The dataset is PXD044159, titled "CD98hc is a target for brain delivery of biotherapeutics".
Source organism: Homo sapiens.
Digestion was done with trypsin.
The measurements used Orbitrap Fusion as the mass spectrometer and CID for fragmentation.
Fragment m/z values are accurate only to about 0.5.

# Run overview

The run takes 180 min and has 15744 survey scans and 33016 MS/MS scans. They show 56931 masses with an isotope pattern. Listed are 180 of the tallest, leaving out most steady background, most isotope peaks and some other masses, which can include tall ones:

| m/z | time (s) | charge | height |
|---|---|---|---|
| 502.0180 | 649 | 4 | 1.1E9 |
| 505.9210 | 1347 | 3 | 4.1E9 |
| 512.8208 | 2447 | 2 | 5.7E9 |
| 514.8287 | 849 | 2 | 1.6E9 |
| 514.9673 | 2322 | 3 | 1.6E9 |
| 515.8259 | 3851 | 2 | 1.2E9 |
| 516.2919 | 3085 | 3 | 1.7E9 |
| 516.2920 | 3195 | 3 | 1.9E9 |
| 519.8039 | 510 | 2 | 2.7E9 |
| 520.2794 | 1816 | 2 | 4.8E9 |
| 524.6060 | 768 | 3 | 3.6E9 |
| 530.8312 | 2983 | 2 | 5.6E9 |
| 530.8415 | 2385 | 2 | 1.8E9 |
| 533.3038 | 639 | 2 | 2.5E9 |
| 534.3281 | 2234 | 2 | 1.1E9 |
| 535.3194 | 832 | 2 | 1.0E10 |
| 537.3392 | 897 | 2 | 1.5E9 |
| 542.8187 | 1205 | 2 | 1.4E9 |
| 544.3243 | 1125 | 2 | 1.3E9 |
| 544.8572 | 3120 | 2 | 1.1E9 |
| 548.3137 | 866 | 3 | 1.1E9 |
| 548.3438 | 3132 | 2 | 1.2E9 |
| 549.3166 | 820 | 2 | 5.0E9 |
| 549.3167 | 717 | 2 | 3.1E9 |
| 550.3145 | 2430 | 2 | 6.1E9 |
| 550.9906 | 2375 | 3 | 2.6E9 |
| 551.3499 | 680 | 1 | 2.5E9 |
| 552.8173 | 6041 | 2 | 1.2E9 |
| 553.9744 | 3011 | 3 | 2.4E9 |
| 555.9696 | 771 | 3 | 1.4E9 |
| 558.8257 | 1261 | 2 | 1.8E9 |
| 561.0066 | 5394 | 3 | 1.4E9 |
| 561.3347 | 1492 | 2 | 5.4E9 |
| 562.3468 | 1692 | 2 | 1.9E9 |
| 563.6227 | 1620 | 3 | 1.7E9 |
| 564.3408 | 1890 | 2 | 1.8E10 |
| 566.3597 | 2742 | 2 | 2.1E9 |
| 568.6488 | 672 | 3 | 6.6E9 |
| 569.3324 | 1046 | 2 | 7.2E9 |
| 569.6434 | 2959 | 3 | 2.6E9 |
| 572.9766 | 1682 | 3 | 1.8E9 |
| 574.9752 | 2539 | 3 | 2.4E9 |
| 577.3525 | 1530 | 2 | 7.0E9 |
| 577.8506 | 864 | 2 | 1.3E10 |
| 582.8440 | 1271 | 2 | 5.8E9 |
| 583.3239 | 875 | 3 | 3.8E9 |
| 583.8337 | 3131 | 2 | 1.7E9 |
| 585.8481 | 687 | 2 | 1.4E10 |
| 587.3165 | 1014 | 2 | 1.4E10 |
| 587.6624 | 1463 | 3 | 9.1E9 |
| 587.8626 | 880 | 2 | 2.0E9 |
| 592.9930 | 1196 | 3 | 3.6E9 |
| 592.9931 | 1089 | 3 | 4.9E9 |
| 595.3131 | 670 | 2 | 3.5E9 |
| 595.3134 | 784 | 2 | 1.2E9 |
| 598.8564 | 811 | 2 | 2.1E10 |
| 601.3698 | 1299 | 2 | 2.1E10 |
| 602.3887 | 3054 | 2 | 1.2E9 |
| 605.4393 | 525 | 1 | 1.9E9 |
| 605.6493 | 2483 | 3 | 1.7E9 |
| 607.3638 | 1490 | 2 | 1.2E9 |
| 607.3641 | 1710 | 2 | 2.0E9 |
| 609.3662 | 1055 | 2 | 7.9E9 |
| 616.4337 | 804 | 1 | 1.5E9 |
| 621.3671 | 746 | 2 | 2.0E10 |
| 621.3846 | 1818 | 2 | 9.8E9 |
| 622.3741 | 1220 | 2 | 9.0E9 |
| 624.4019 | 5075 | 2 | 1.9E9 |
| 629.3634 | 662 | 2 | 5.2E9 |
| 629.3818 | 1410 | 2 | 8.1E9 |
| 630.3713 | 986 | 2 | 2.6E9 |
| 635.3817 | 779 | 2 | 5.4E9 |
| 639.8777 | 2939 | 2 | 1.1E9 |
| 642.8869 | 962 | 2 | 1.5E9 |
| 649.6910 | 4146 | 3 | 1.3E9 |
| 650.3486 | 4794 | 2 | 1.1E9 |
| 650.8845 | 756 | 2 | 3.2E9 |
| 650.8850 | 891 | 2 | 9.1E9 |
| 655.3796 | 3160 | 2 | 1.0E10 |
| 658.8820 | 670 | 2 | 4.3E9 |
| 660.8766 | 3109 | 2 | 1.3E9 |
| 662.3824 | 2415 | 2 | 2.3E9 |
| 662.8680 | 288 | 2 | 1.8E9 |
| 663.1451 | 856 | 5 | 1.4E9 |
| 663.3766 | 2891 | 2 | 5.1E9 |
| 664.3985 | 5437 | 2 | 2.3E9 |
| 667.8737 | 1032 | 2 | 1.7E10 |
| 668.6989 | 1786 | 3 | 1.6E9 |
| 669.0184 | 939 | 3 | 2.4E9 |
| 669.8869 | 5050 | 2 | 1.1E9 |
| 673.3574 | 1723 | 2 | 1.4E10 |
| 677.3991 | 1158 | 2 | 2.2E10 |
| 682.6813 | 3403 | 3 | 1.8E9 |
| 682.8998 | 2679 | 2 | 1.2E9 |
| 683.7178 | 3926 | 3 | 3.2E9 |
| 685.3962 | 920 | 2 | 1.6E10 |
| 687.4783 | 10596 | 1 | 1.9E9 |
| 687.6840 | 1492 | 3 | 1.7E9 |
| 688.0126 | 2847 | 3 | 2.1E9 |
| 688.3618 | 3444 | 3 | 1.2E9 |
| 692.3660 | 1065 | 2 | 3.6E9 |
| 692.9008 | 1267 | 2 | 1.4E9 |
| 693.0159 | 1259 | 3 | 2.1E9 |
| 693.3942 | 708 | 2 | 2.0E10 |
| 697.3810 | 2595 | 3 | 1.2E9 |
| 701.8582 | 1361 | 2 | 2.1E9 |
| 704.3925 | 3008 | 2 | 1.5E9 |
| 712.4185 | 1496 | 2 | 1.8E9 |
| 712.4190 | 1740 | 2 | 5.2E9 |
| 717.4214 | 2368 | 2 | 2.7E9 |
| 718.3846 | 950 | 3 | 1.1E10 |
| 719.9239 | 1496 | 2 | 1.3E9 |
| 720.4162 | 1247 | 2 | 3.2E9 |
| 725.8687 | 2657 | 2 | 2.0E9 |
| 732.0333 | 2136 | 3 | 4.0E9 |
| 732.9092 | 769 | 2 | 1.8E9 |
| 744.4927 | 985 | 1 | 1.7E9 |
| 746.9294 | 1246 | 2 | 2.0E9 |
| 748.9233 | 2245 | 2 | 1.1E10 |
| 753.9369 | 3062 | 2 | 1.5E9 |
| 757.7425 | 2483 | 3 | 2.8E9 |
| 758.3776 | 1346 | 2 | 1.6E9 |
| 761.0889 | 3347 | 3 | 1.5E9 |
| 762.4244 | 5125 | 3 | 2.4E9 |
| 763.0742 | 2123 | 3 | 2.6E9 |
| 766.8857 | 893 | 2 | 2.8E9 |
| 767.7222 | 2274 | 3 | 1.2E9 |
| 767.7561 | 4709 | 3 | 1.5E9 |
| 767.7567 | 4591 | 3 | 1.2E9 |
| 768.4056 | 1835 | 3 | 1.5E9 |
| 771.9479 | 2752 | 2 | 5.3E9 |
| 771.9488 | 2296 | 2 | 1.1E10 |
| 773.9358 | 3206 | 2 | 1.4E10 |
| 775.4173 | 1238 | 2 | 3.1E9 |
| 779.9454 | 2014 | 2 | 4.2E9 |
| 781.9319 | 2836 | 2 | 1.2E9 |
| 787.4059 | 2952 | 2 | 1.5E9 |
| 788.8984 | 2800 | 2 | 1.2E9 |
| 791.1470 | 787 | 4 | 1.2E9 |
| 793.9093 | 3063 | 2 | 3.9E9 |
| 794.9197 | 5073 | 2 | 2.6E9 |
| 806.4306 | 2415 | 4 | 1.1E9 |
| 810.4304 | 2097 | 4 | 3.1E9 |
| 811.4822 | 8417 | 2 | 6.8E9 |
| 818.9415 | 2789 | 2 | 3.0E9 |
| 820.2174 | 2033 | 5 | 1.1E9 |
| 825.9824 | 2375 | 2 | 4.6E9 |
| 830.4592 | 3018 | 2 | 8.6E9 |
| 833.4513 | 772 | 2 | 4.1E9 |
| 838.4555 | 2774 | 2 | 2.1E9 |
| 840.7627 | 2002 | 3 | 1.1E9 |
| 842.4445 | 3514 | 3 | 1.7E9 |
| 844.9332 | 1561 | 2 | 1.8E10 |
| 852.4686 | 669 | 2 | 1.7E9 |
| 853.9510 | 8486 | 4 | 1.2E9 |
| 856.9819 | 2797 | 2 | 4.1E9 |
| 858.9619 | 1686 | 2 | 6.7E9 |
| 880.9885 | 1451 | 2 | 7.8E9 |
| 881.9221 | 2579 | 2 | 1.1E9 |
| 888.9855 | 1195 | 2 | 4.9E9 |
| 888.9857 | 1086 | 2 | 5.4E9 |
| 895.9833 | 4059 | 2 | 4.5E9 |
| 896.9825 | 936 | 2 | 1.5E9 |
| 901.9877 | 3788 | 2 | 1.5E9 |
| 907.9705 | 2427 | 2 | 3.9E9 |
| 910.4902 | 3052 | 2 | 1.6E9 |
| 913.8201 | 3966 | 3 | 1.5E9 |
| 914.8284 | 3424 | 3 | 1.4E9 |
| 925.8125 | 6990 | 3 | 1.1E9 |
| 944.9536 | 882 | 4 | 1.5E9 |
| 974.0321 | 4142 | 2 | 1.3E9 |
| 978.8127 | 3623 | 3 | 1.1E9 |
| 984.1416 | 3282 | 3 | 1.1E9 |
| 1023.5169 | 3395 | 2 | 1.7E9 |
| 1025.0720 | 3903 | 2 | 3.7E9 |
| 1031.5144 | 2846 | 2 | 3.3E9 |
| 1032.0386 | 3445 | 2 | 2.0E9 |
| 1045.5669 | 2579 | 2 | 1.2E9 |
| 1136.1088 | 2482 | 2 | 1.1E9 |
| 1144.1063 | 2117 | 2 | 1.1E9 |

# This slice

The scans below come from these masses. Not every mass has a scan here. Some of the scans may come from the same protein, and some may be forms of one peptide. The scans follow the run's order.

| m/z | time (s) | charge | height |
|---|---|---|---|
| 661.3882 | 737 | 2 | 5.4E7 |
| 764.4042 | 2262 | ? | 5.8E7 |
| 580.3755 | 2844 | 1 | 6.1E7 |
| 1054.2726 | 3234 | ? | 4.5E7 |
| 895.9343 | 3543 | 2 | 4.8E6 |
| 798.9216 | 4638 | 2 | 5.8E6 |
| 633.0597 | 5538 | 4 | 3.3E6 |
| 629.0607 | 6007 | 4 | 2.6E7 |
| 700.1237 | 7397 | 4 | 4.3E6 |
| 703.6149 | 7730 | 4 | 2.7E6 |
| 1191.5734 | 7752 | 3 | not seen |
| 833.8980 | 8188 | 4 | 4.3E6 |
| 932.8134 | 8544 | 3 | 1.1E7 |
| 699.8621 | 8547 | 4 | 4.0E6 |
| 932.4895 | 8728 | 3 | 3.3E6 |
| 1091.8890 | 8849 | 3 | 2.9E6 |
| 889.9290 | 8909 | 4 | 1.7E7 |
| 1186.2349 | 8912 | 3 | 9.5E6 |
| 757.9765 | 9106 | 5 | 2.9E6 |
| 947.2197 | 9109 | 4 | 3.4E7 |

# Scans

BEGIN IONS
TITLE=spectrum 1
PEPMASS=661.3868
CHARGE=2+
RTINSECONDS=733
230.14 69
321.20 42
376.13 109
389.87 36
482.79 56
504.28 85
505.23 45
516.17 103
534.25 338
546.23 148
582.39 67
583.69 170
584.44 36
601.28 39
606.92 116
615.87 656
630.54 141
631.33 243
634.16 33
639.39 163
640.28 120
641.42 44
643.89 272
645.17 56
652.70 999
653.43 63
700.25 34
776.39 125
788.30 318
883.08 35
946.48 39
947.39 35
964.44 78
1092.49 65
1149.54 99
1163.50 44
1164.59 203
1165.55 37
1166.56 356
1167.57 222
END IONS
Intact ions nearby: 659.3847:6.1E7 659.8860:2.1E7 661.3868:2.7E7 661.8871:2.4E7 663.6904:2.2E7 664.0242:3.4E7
Matched peaks: y1 (376.13), y3 (534.25), y5 (776.39), b2 (546.23), b4 (788.30), b6 (946.48), y3-H2O (516.17), y4-H2O (645.17), a3 (631.33), parent-H2O++ (652.70)
Leading candidate: [+229.1629]-C[+57.0215]RLEGTK[+229.1629] (75%)

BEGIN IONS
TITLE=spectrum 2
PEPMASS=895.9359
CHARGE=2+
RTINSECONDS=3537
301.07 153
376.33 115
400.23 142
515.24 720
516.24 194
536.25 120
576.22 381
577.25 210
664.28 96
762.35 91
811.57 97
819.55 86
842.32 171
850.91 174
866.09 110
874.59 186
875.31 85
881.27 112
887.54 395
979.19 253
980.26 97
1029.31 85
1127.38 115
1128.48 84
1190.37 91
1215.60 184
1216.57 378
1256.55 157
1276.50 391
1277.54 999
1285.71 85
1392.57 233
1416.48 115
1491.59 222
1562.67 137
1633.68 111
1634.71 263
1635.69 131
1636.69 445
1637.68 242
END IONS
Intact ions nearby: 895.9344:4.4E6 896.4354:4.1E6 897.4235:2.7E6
Matched peaks: y1 (376.33), y2 (536.25), y3 (664.28), y4 (811.57), y6 (1029.31), y8 (1276.50), b1 (301.07), b2 (400.23), b3 (515.24), b5 (762.35), b8 (1127.38), b6-H2O (875.31), b3 isotope (516.24), b8 isotope (1128.48)
Leading candidate: [+229.1629]-AVDSC[+57.0215]MSFQC[+57.0215]K[+229.1629] (99%)

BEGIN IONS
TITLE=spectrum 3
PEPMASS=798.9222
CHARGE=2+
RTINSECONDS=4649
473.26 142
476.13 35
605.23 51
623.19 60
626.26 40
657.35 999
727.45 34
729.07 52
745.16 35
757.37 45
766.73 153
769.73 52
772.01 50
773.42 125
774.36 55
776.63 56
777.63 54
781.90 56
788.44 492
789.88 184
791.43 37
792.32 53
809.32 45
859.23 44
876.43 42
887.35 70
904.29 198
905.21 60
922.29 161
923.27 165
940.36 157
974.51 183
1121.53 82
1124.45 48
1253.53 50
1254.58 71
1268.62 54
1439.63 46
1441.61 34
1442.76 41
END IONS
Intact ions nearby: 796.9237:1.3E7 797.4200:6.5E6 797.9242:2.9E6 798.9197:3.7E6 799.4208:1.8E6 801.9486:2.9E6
Matched peaks: y2 (473.26), y4 (657.35), y5 (788.44), y6 (887.35), y7 (974.51), y8 (1121.53), b4 (476.13), b5 (623.19), b7 (809.32), b8 (940.36), b10 (1124.45), b5-H2O (605.23), b7-H2O (791.43), b7-NH3 (792.32), b8-H2O (922.29), b8-NH3 (923.27), parent-H2O++ (789.88)
Leading candidate: IM[+15.9949]NTFSVMPSPK[+229.1629] (99%)

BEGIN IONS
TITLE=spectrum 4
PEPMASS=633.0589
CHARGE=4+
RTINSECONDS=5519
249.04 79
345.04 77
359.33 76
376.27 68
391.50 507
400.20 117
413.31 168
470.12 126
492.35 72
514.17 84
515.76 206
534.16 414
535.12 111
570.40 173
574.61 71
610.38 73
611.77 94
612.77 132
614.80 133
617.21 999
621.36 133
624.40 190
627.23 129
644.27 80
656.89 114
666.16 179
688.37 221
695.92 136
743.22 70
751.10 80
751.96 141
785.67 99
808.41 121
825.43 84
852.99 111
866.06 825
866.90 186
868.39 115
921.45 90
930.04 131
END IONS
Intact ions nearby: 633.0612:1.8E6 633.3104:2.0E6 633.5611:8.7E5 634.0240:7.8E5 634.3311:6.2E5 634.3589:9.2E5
Matched peaks: y4 (534.16), y6++ (400.20), y11++ (695.92), y13++ (852.99), y14+++ (614.80), b2 (492.35), b4 (688.37), b5 (825.43), b5++ (413.31), b10++ (751.96), b11++ (808.41), b12++ (866.06), b13++ (930.04), b14+++ (666.16), b7++ or y9-NH3++ (570.40), y4 isotope (535.12)
Leading candidate: [+229.1629]-VYPVHWQFSELDQHPM[+15.9949]DR (70%) / [+229.1629]-VYPVHWQFSELDQHP[+15.9949]MDR (25%)

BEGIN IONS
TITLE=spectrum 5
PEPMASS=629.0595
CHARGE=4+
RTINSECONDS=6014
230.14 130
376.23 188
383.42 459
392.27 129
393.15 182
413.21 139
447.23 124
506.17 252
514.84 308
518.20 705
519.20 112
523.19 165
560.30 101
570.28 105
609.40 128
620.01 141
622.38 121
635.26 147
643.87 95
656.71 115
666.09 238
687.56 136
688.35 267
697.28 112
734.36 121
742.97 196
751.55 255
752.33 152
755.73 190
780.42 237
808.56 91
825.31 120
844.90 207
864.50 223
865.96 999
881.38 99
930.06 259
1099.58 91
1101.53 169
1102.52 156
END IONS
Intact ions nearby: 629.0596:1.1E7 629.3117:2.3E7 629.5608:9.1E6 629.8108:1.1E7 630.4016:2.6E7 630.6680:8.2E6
Matched peaks: y4 (518.20), y6++ (392.27), y13++ (844.90), y14+++ (609.40), b4 (688.35), b5 (825.31), b5++ (413.21), b7++ (570.28), b8++ (643.87), b9++ (687.56), b11++ (808.56), b12++ (865.96), b13++ (930.06), y7-NH3 (881.38), y8++ or b6++ (506.17), b10-H2O++ or y12-H2O++ (742.97), y4 isotope (519.20)
Leading candidate: [+229.1629]-VYPVHWQFSELDQHPMDR (99%)

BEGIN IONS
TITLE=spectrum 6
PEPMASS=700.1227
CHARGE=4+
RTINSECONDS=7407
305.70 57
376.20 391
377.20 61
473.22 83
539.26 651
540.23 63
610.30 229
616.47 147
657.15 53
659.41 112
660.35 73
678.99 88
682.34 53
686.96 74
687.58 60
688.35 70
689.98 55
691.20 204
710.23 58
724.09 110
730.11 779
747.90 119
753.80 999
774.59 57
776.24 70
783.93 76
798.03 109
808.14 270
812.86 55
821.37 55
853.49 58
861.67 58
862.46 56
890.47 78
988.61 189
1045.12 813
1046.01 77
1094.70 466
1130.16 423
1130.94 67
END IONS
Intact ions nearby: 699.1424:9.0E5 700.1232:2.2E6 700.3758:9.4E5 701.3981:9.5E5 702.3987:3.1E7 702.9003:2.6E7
Matched peaks: y1 (376.20), y2 (539.26), y3 (610.30), y3++ (305.70), y9++ (616.47), y10++ (689.98), y12++ (798.03), b12++ (710.23), b13++ (783.93), b15++ (890.47), b17++ (988.61), b18++ (1045.12), b19++ (1094.70), b19+++ (730.11), b20++ (1130.16), b20+++ (753.80), b19-H2O+++ (724.09), b17+++ or b11++ (659.41), b18-H2O+++ or y4-H2O (691.20), b21+++ or b7-H2O (808.14), y1 isotope (377.20), y2 isotope (540.23)
Leading candidate: APDELHYTYLDTFGRPVIVAYK[+229.1629] (99%)

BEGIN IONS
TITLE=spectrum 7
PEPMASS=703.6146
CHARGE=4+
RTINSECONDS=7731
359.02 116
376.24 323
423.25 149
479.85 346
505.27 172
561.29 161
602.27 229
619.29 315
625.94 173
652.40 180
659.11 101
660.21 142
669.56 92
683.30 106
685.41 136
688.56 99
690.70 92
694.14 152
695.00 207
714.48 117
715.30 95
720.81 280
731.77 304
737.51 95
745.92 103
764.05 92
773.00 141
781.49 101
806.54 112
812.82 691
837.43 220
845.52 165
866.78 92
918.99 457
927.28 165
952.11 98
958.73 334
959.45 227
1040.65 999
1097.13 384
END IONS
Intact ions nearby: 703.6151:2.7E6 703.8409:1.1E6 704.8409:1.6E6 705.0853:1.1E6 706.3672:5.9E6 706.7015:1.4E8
Matched peaks: y1 (376.24), y2 (505.27), y3 (619.29), y11++ (745.92), y12++ (781.49), y14++ (927.28), b5 (845.52), b6++ (479.85), b15++ (959.45), b16++ (1040.65), b17++ (1097.13), y3-NH3 (602.27), y4-H2O (714.48)
Leading candidate: [+229.1629]-NILM[+15.9949]QLYEANSEHAGYLNEK[+229.1629] (99%)

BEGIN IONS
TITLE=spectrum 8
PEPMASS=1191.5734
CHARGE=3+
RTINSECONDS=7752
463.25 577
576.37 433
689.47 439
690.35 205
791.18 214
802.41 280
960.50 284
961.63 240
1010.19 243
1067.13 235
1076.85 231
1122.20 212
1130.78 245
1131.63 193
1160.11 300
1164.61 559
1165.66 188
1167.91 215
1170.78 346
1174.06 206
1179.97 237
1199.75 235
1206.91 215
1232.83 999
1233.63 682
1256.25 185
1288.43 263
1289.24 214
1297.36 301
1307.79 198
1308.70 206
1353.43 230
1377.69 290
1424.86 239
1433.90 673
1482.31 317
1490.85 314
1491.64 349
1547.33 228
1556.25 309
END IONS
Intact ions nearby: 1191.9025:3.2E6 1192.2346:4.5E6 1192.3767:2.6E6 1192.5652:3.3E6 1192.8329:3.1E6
Matched peaks: y2 (463.25), y3 (576.37), y4 (689.47), y5 (802.41), y7 (960.50), y9 (1164.61), y11 (1308.70), y15++ (791.18), y19++ (1010.19), y21++ (1130.78), y23++ (1232.83), y25++ (1353.43), y27++ (1490.85), y29+++ (1076.85), y4 isotope (690.35), y9 isotope (1165.66)
Leading candidate: ESESC[+57.0215]DC[+57.0215]LQGFQLTHSLGGGTGSGM[+15.9949]GTLLISK[+229.1629] (90%)

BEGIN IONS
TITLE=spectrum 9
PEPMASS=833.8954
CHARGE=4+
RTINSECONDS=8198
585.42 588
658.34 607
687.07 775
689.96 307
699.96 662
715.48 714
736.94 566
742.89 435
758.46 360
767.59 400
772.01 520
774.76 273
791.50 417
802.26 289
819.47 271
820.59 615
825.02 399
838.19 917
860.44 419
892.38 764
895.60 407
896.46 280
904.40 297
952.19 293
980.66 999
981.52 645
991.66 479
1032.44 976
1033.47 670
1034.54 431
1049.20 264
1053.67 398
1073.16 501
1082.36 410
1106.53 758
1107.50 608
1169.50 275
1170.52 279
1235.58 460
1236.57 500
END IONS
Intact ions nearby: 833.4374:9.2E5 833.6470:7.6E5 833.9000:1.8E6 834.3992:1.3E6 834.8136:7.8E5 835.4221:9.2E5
Matched peaks: y5 (658.34), y7 (860.44), y9 (1032.44), y10 (1169.50), y15++ (838.19), y16++ (895.60), y17++ (952.19), y18++ (980.66), y19++ (1049.20), y19+++ (699.96), b5 (904.40), b7 (1106.53), b8 (1235.58), b10++ (715.48), b11++ (772.01), b20++ (1236.57), b20+++ (825.02), b22+++ (892.38), b6 or b16-H2O++ (991.66), y9 isotope (1033.47), b7 isotope (1107.50)
Leading candidate: [+229.1629]-FWEVISDEHGIDPTGSYHGDSDLQLER isolated at M+1 (85%)

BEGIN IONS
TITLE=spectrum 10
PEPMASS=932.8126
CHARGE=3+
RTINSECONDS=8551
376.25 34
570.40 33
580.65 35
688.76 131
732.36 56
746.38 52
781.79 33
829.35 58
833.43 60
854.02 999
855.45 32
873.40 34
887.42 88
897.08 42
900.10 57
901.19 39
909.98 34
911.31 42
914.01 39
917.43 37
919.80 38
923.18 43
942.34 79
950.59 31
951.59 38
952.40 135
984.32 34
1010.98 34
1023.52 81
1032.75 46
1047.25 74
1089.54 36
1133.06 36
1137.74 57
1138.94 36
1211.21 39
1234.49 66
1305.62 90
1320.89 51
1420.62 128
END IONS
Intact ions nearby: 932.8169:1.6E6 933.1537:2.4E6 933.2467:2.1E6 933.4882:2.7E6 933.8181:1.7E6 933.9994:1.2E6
Compared with scan 7, the neutral mass is about 15.01 Da lighter. Shared peaks include that scan's y1, y11++ and y12++. Moved by the same mass, divided by the ion's charge: scan 7's b15++ to 951.59, b17++ to 1089.54.
Matched peaks: y1 (376.25), y4 (732.36), y6 (952.40), y7 (1023.52), y10++ (688.76), y11++ (746.38), y12++ (781.79), y15++ (984.32), b3 (570.40), b5 (829.35), b8 (1234.49), b9 (1305.62), b10 (1420.62), b13++ (887.42), b15++ (951.59), b17++ (1089.54), b19++ (1211.21), b14-H2O++ (914.01)
Leading candidate: [+229.1629]-NILMQLYEAN[+0.9840]SEHAGYLNEK[+229.1629] (99%)

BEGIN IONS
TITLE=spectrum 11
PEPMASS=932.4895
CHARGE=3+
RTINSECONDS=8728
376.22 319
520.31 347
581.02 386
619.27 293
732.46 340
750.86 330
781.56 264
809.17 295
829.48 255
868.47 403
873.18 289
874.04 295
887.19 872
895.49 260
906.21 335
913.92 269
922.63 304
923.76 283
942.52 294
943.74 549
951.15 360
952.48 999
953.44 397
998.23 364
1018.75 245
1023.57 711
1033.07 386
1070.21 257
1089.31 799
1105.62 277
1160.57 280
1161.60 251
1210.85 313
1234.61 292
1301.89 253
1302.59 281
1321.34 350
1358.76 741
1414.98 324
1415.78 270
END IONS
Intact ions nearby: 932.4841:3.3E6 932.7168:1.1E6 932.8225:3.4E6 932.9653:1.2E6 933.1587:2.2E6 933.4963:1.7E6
Compared with scan 10, the neutral mass is about 0.97 Da lighter. The peaks in common include that scan's b15++, b17++, b19++, y1, y4, y6, y7 and y12++.
Matched peaks: y1 (376.22), y3 (619.27), y4 (732.46), y5 (895.49), y6 (952.48), y7 (1023.57), y8 (1160.57), y8++ (581.02), y12++ (781.56), b5 (829.48), b6 (942.52), b7 (1105.62), b8 (1234.61), b13++ (887.19), b14++ (922.63), b15++ (951.15), b17++ (1089.31), b19++ (1210.85), b14-NH3++ or b14-H2O++ (913.92), y6 isotope (953.44), y8 isotope (1161.60)
Leading candidate: [+229.1629]-NILMQLYEANSEHAGYLNEK[+229.1629] (99%)

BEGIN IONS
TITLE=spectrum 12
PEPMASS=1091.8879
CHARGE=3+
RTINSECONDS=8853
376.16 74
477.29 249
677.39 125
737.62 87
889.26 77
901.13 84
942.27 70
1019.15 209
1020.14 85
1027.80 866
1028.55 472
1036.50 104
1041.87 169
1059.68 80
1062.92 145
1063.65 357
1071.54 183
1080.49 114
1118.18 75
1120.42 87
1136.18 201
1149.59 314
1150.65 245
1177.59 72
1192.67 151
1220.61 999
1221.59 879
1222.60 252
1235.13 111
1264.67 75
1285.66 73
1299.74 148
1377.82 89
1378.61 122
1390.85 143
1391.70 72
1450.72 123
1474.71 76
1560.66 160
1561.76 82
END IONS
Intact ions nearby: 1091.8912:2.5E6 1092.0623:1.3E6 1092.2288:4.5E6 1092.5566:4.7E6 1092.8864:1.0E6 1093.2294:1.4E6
Matched peaks: y1 (376.16), y2 (477.29), y4 (677.39), y10 (1378.61), y14++ (901.13), y17++ (1027.80), y18++ (1062.92), b7 (1036.50), b8 (1149.59), b9 (1220.61), b12++ (737.62), b13 (1560.66), b8 isotope (1150.65), b9 isotope (1221.59), b13 isotope (1561.76)
Leading candidate: [+229.1629]-LSENTDFLAPGVSSFTDSNQQESITK[+229.1629] (90%)

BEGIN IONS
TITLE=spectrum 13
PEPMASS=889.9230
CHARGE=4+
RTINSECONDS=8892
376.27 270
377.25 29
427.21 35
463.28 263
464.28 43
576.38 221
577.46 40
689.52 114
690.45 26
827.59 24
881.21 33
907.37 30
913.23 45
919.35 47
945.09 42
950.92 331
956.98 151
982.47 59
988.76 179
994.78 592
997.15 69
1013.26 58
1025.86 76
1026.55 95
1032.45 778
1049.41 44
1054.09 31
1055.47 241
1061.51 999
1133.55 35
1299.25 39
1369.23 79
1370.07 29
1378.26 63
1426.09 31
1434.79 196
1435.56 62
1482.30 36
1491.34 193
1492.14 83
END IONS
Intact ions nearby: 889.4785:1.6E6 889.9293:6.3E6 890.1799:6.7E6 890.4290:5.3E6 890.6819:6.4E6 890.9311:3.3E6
Relative to scan 8, this peptide measures about 16.04 Da lighter. The peaks in common include scan 8's y2, y3 and y4.
Matched peaks: y1 (376.27), y2 (463.28), y3 (576.38), y4 (689.52), b17++ (997.15), b19++ (1054.09), b25++ (1299.25), b27++ (1378.26), b28++ (1434.79), b29++ (1491.34), b27-H2O++ (1369.23), b29-H2O++ (1482.30), b17-NH3++ or y27+++ (988.76), y1 isotope (377.25), y2 isotope (464.28), y3 isotope (577.46), y4 isotope (690.45)
Leading candidate: ESESC[+57.0215]DC[+57.0215]LQGFQLTHSLGGGTGSGMGTLLISK[+229.1629] (90%)

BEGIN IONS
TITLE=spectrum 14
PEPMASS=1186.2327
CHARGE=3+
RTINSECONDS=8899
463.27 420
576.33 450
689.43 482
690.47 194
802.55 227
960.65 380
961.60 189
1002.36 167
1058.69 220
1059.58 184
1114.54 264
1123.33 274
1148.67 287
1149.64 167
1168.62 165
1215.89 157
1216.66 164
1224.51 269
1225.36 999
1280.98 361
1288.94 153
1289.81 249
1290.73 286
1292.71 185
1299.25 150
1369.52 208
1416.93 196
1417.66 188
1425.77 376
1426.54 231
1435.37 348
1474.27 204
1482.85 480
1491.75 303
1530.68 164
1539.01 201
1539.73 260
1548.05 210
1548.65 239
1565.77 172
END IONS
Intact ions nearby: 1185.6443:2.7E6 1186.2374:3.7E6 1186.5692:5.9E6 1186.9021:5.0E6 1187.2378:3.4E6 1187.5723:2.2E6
Same neutral mass as scan 13, in a different charge state and at about the same time. Recurring here: that scan's b25++, y2, y3 and y4.
Matched peaks: y2 (463.27), y3 (576.33), y4 (689.43), y5 (802.55), y7 (960.65), y9 (1148.67), y11 (1292.71), y19++ (1002.36), y20++ (1058.69), y24++ (1288.94), y27++ (1482.85), b25++ (1299.25), b30++ (1548.05), y30+++ or y21-NH3++ (1114.54), b24-H2O++ or y23++ (1224.51), b27-NH3++ or b27-H2O++ (1369.52), y4 isotope (690.47), y7 isotope (961.60), y9 isotope (1149.64)
Leading candidate: ESESC[+57.0215]DC[+57.0215]LQGFQLTHSLGGGTGSGMGTLLISK[+229.1629] (90%)

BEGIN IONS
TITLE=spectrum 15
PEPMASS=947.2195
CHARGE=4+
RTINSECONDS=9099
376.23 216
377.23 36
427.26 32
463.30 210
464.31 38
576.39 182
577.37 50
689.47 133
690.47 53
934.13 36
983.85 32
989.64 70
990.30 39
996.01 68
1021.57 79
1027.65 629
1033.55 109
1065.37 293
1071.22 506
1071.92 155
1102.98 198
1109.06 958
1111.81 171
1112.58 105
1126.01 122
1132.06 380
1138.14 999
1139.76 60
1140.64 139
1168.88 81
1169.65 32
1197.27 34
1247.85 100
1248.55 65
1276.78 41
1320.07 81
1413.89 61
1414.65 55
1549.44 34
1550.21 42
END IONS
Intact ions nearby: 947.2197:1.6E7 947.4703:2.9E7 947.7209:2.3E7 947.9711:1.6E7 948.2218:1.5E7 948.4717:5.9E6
Compared with scan 14, this peptide measures about 229.17 Da heavier. The peaks in common include scan 14's y2, y3 and y4. Moved by the same mass, divided by the ion's charge: scan 14's b25++ to 1413.89.
Matched peaks: y1 (376.23), y2 (463.30), y3 (576.39), y4 (689.47), y29+++ (1071.22), b17++ (1111.81), b19++ (1168.88), b20++ (1197.27), b21++ (1247.85), b23++ (1320.07), b25++ (1413.89), b28++ (1549.44), y29-H2O+++ (1065.37), b17-NH3++ or b17-H2O++ (1102.98), y1 isotope (377.23), y2 isotope (464.31), y3 isotope (577.37), y4 isotope (690.47)
Leading candidate: [+229.1629]-ESESC[+57.0215]DC[+57.0215]LQGFQLTHSLGGGTGSGMGTLLISK[+229.1629] (85%)

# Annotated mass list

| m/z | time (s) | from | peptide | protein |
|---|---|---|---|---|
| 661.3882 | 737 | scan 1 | [+229.1629]-C[+57.0215]RLEGTK[+229.1629] (uncertain) | SPARCL1, if the peptide is right |
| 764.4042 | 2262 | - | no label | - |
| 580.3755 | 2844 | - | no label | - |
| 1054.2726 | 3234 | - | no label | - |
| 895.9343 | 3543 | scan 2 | [+229.1629]-AVDSC[+57.0215]MSFQC[+57.0215]K[+229.1629] | SPARCL1 |
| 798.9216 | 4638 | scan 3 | IM[+15.9949]NTFSVMPSPK[+229.1629] | TUBB2A (or a close relative) |
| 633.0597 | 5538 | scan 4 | [+229.1629]-VYPVHWQFSELDQHPM[+15.9949]DR (site uncertain) | SPARCL1 |
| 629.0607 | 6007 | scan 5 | [+229.1629]-VYPVHWQFSELDQHPMDR | SPARCL1 |
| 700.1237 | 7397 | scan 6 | APDELHYTYLDTFGRPVIVAYK[+229.1629] | RPN1 |
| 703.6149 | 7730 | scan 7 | [+229.1629]-NILM[+15.9949]QLYEANSEHAGYLNEK[+229.1629] | SPARCL1 |
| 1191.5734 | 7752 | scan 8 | ESESC[+57.0215]DC[+57.0215]LQGFQLTHSLGGGTGSGM[+15.9949]GTLLISK[+229.1629] | TUBB2A (or a close relative) |
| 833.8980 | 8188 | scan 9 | [+229.1629]-FWEVISDEHGIDPTGSYHGDSDLQLER isolated at M+1 | TUBB2A (or a close relative) |
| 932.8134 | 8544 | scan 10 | [+229.1629]-NILMQLYEAN[+0.9840]SEHAGYLNEK[+229.1629] | SPARCL1 |
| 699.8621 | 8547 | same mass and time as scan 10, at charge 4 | [+229.1629]-NILMQLYEAN[+0.9840]SEHAGYLNEK[+229.1629] | SPARCL1 |
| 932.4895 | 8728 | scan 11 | [+229.1629]-NILMQLYEANSEHAGYLNEK[+229.1629] | SPARCL1 |
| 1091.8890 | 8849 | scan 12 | [+229.1629]-LSENTDFLAPGVSSFTDSNQQESITK[+229.1629] | SPARCL1 |
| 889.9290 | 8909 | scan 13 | ESESC[+57.0215]DC[+57.0215]LQGFQLTHSLGGGTGSGMGTLLISK[+229.1629] | TUBB2A (or a close relative) |
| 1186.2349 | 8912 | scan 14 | ESESC[+57.0215]DC[+57.0215]LQGFQLTHSLGGGTGSGMGTLLISK[+229.1629] | TUBB2A (or a close relative) |
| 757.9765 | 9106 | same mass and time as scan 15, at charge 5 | [+229.1629]-ESESC[+57.0215]DC[+57.0215]LQGFQLTHSLGGGTGSGMGTLLISK[+229.1629] | TUBB2A (or a close relative) |
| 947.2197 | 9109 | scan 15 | [+229.1629]-ESESC[+57.0215]DC[+57.0215]LQGFQLTHSLGGGTGSGMGTLLISK[+229.1629] | TUBB2A (or a close relative) |

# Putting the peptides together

- Scans 2, 4, 5, 7, 10, 11 and 12: 4 peptides of SPARC-like protein 1 (SPARCL1, Q14515). These scans cover residues 134-159, 429-439, 533-552 and 589-606 of its 664 residues. Scan 1 may belong here too.
- Scans 3, 8, 9, 13, 14 and 15: 3 peptides of Tubulin beta-2A chain (TUBB2A, Q13885). These scans cover residues 20-46, 123-154 and 163-174 of its 445 residues. Each could also come from a close relative.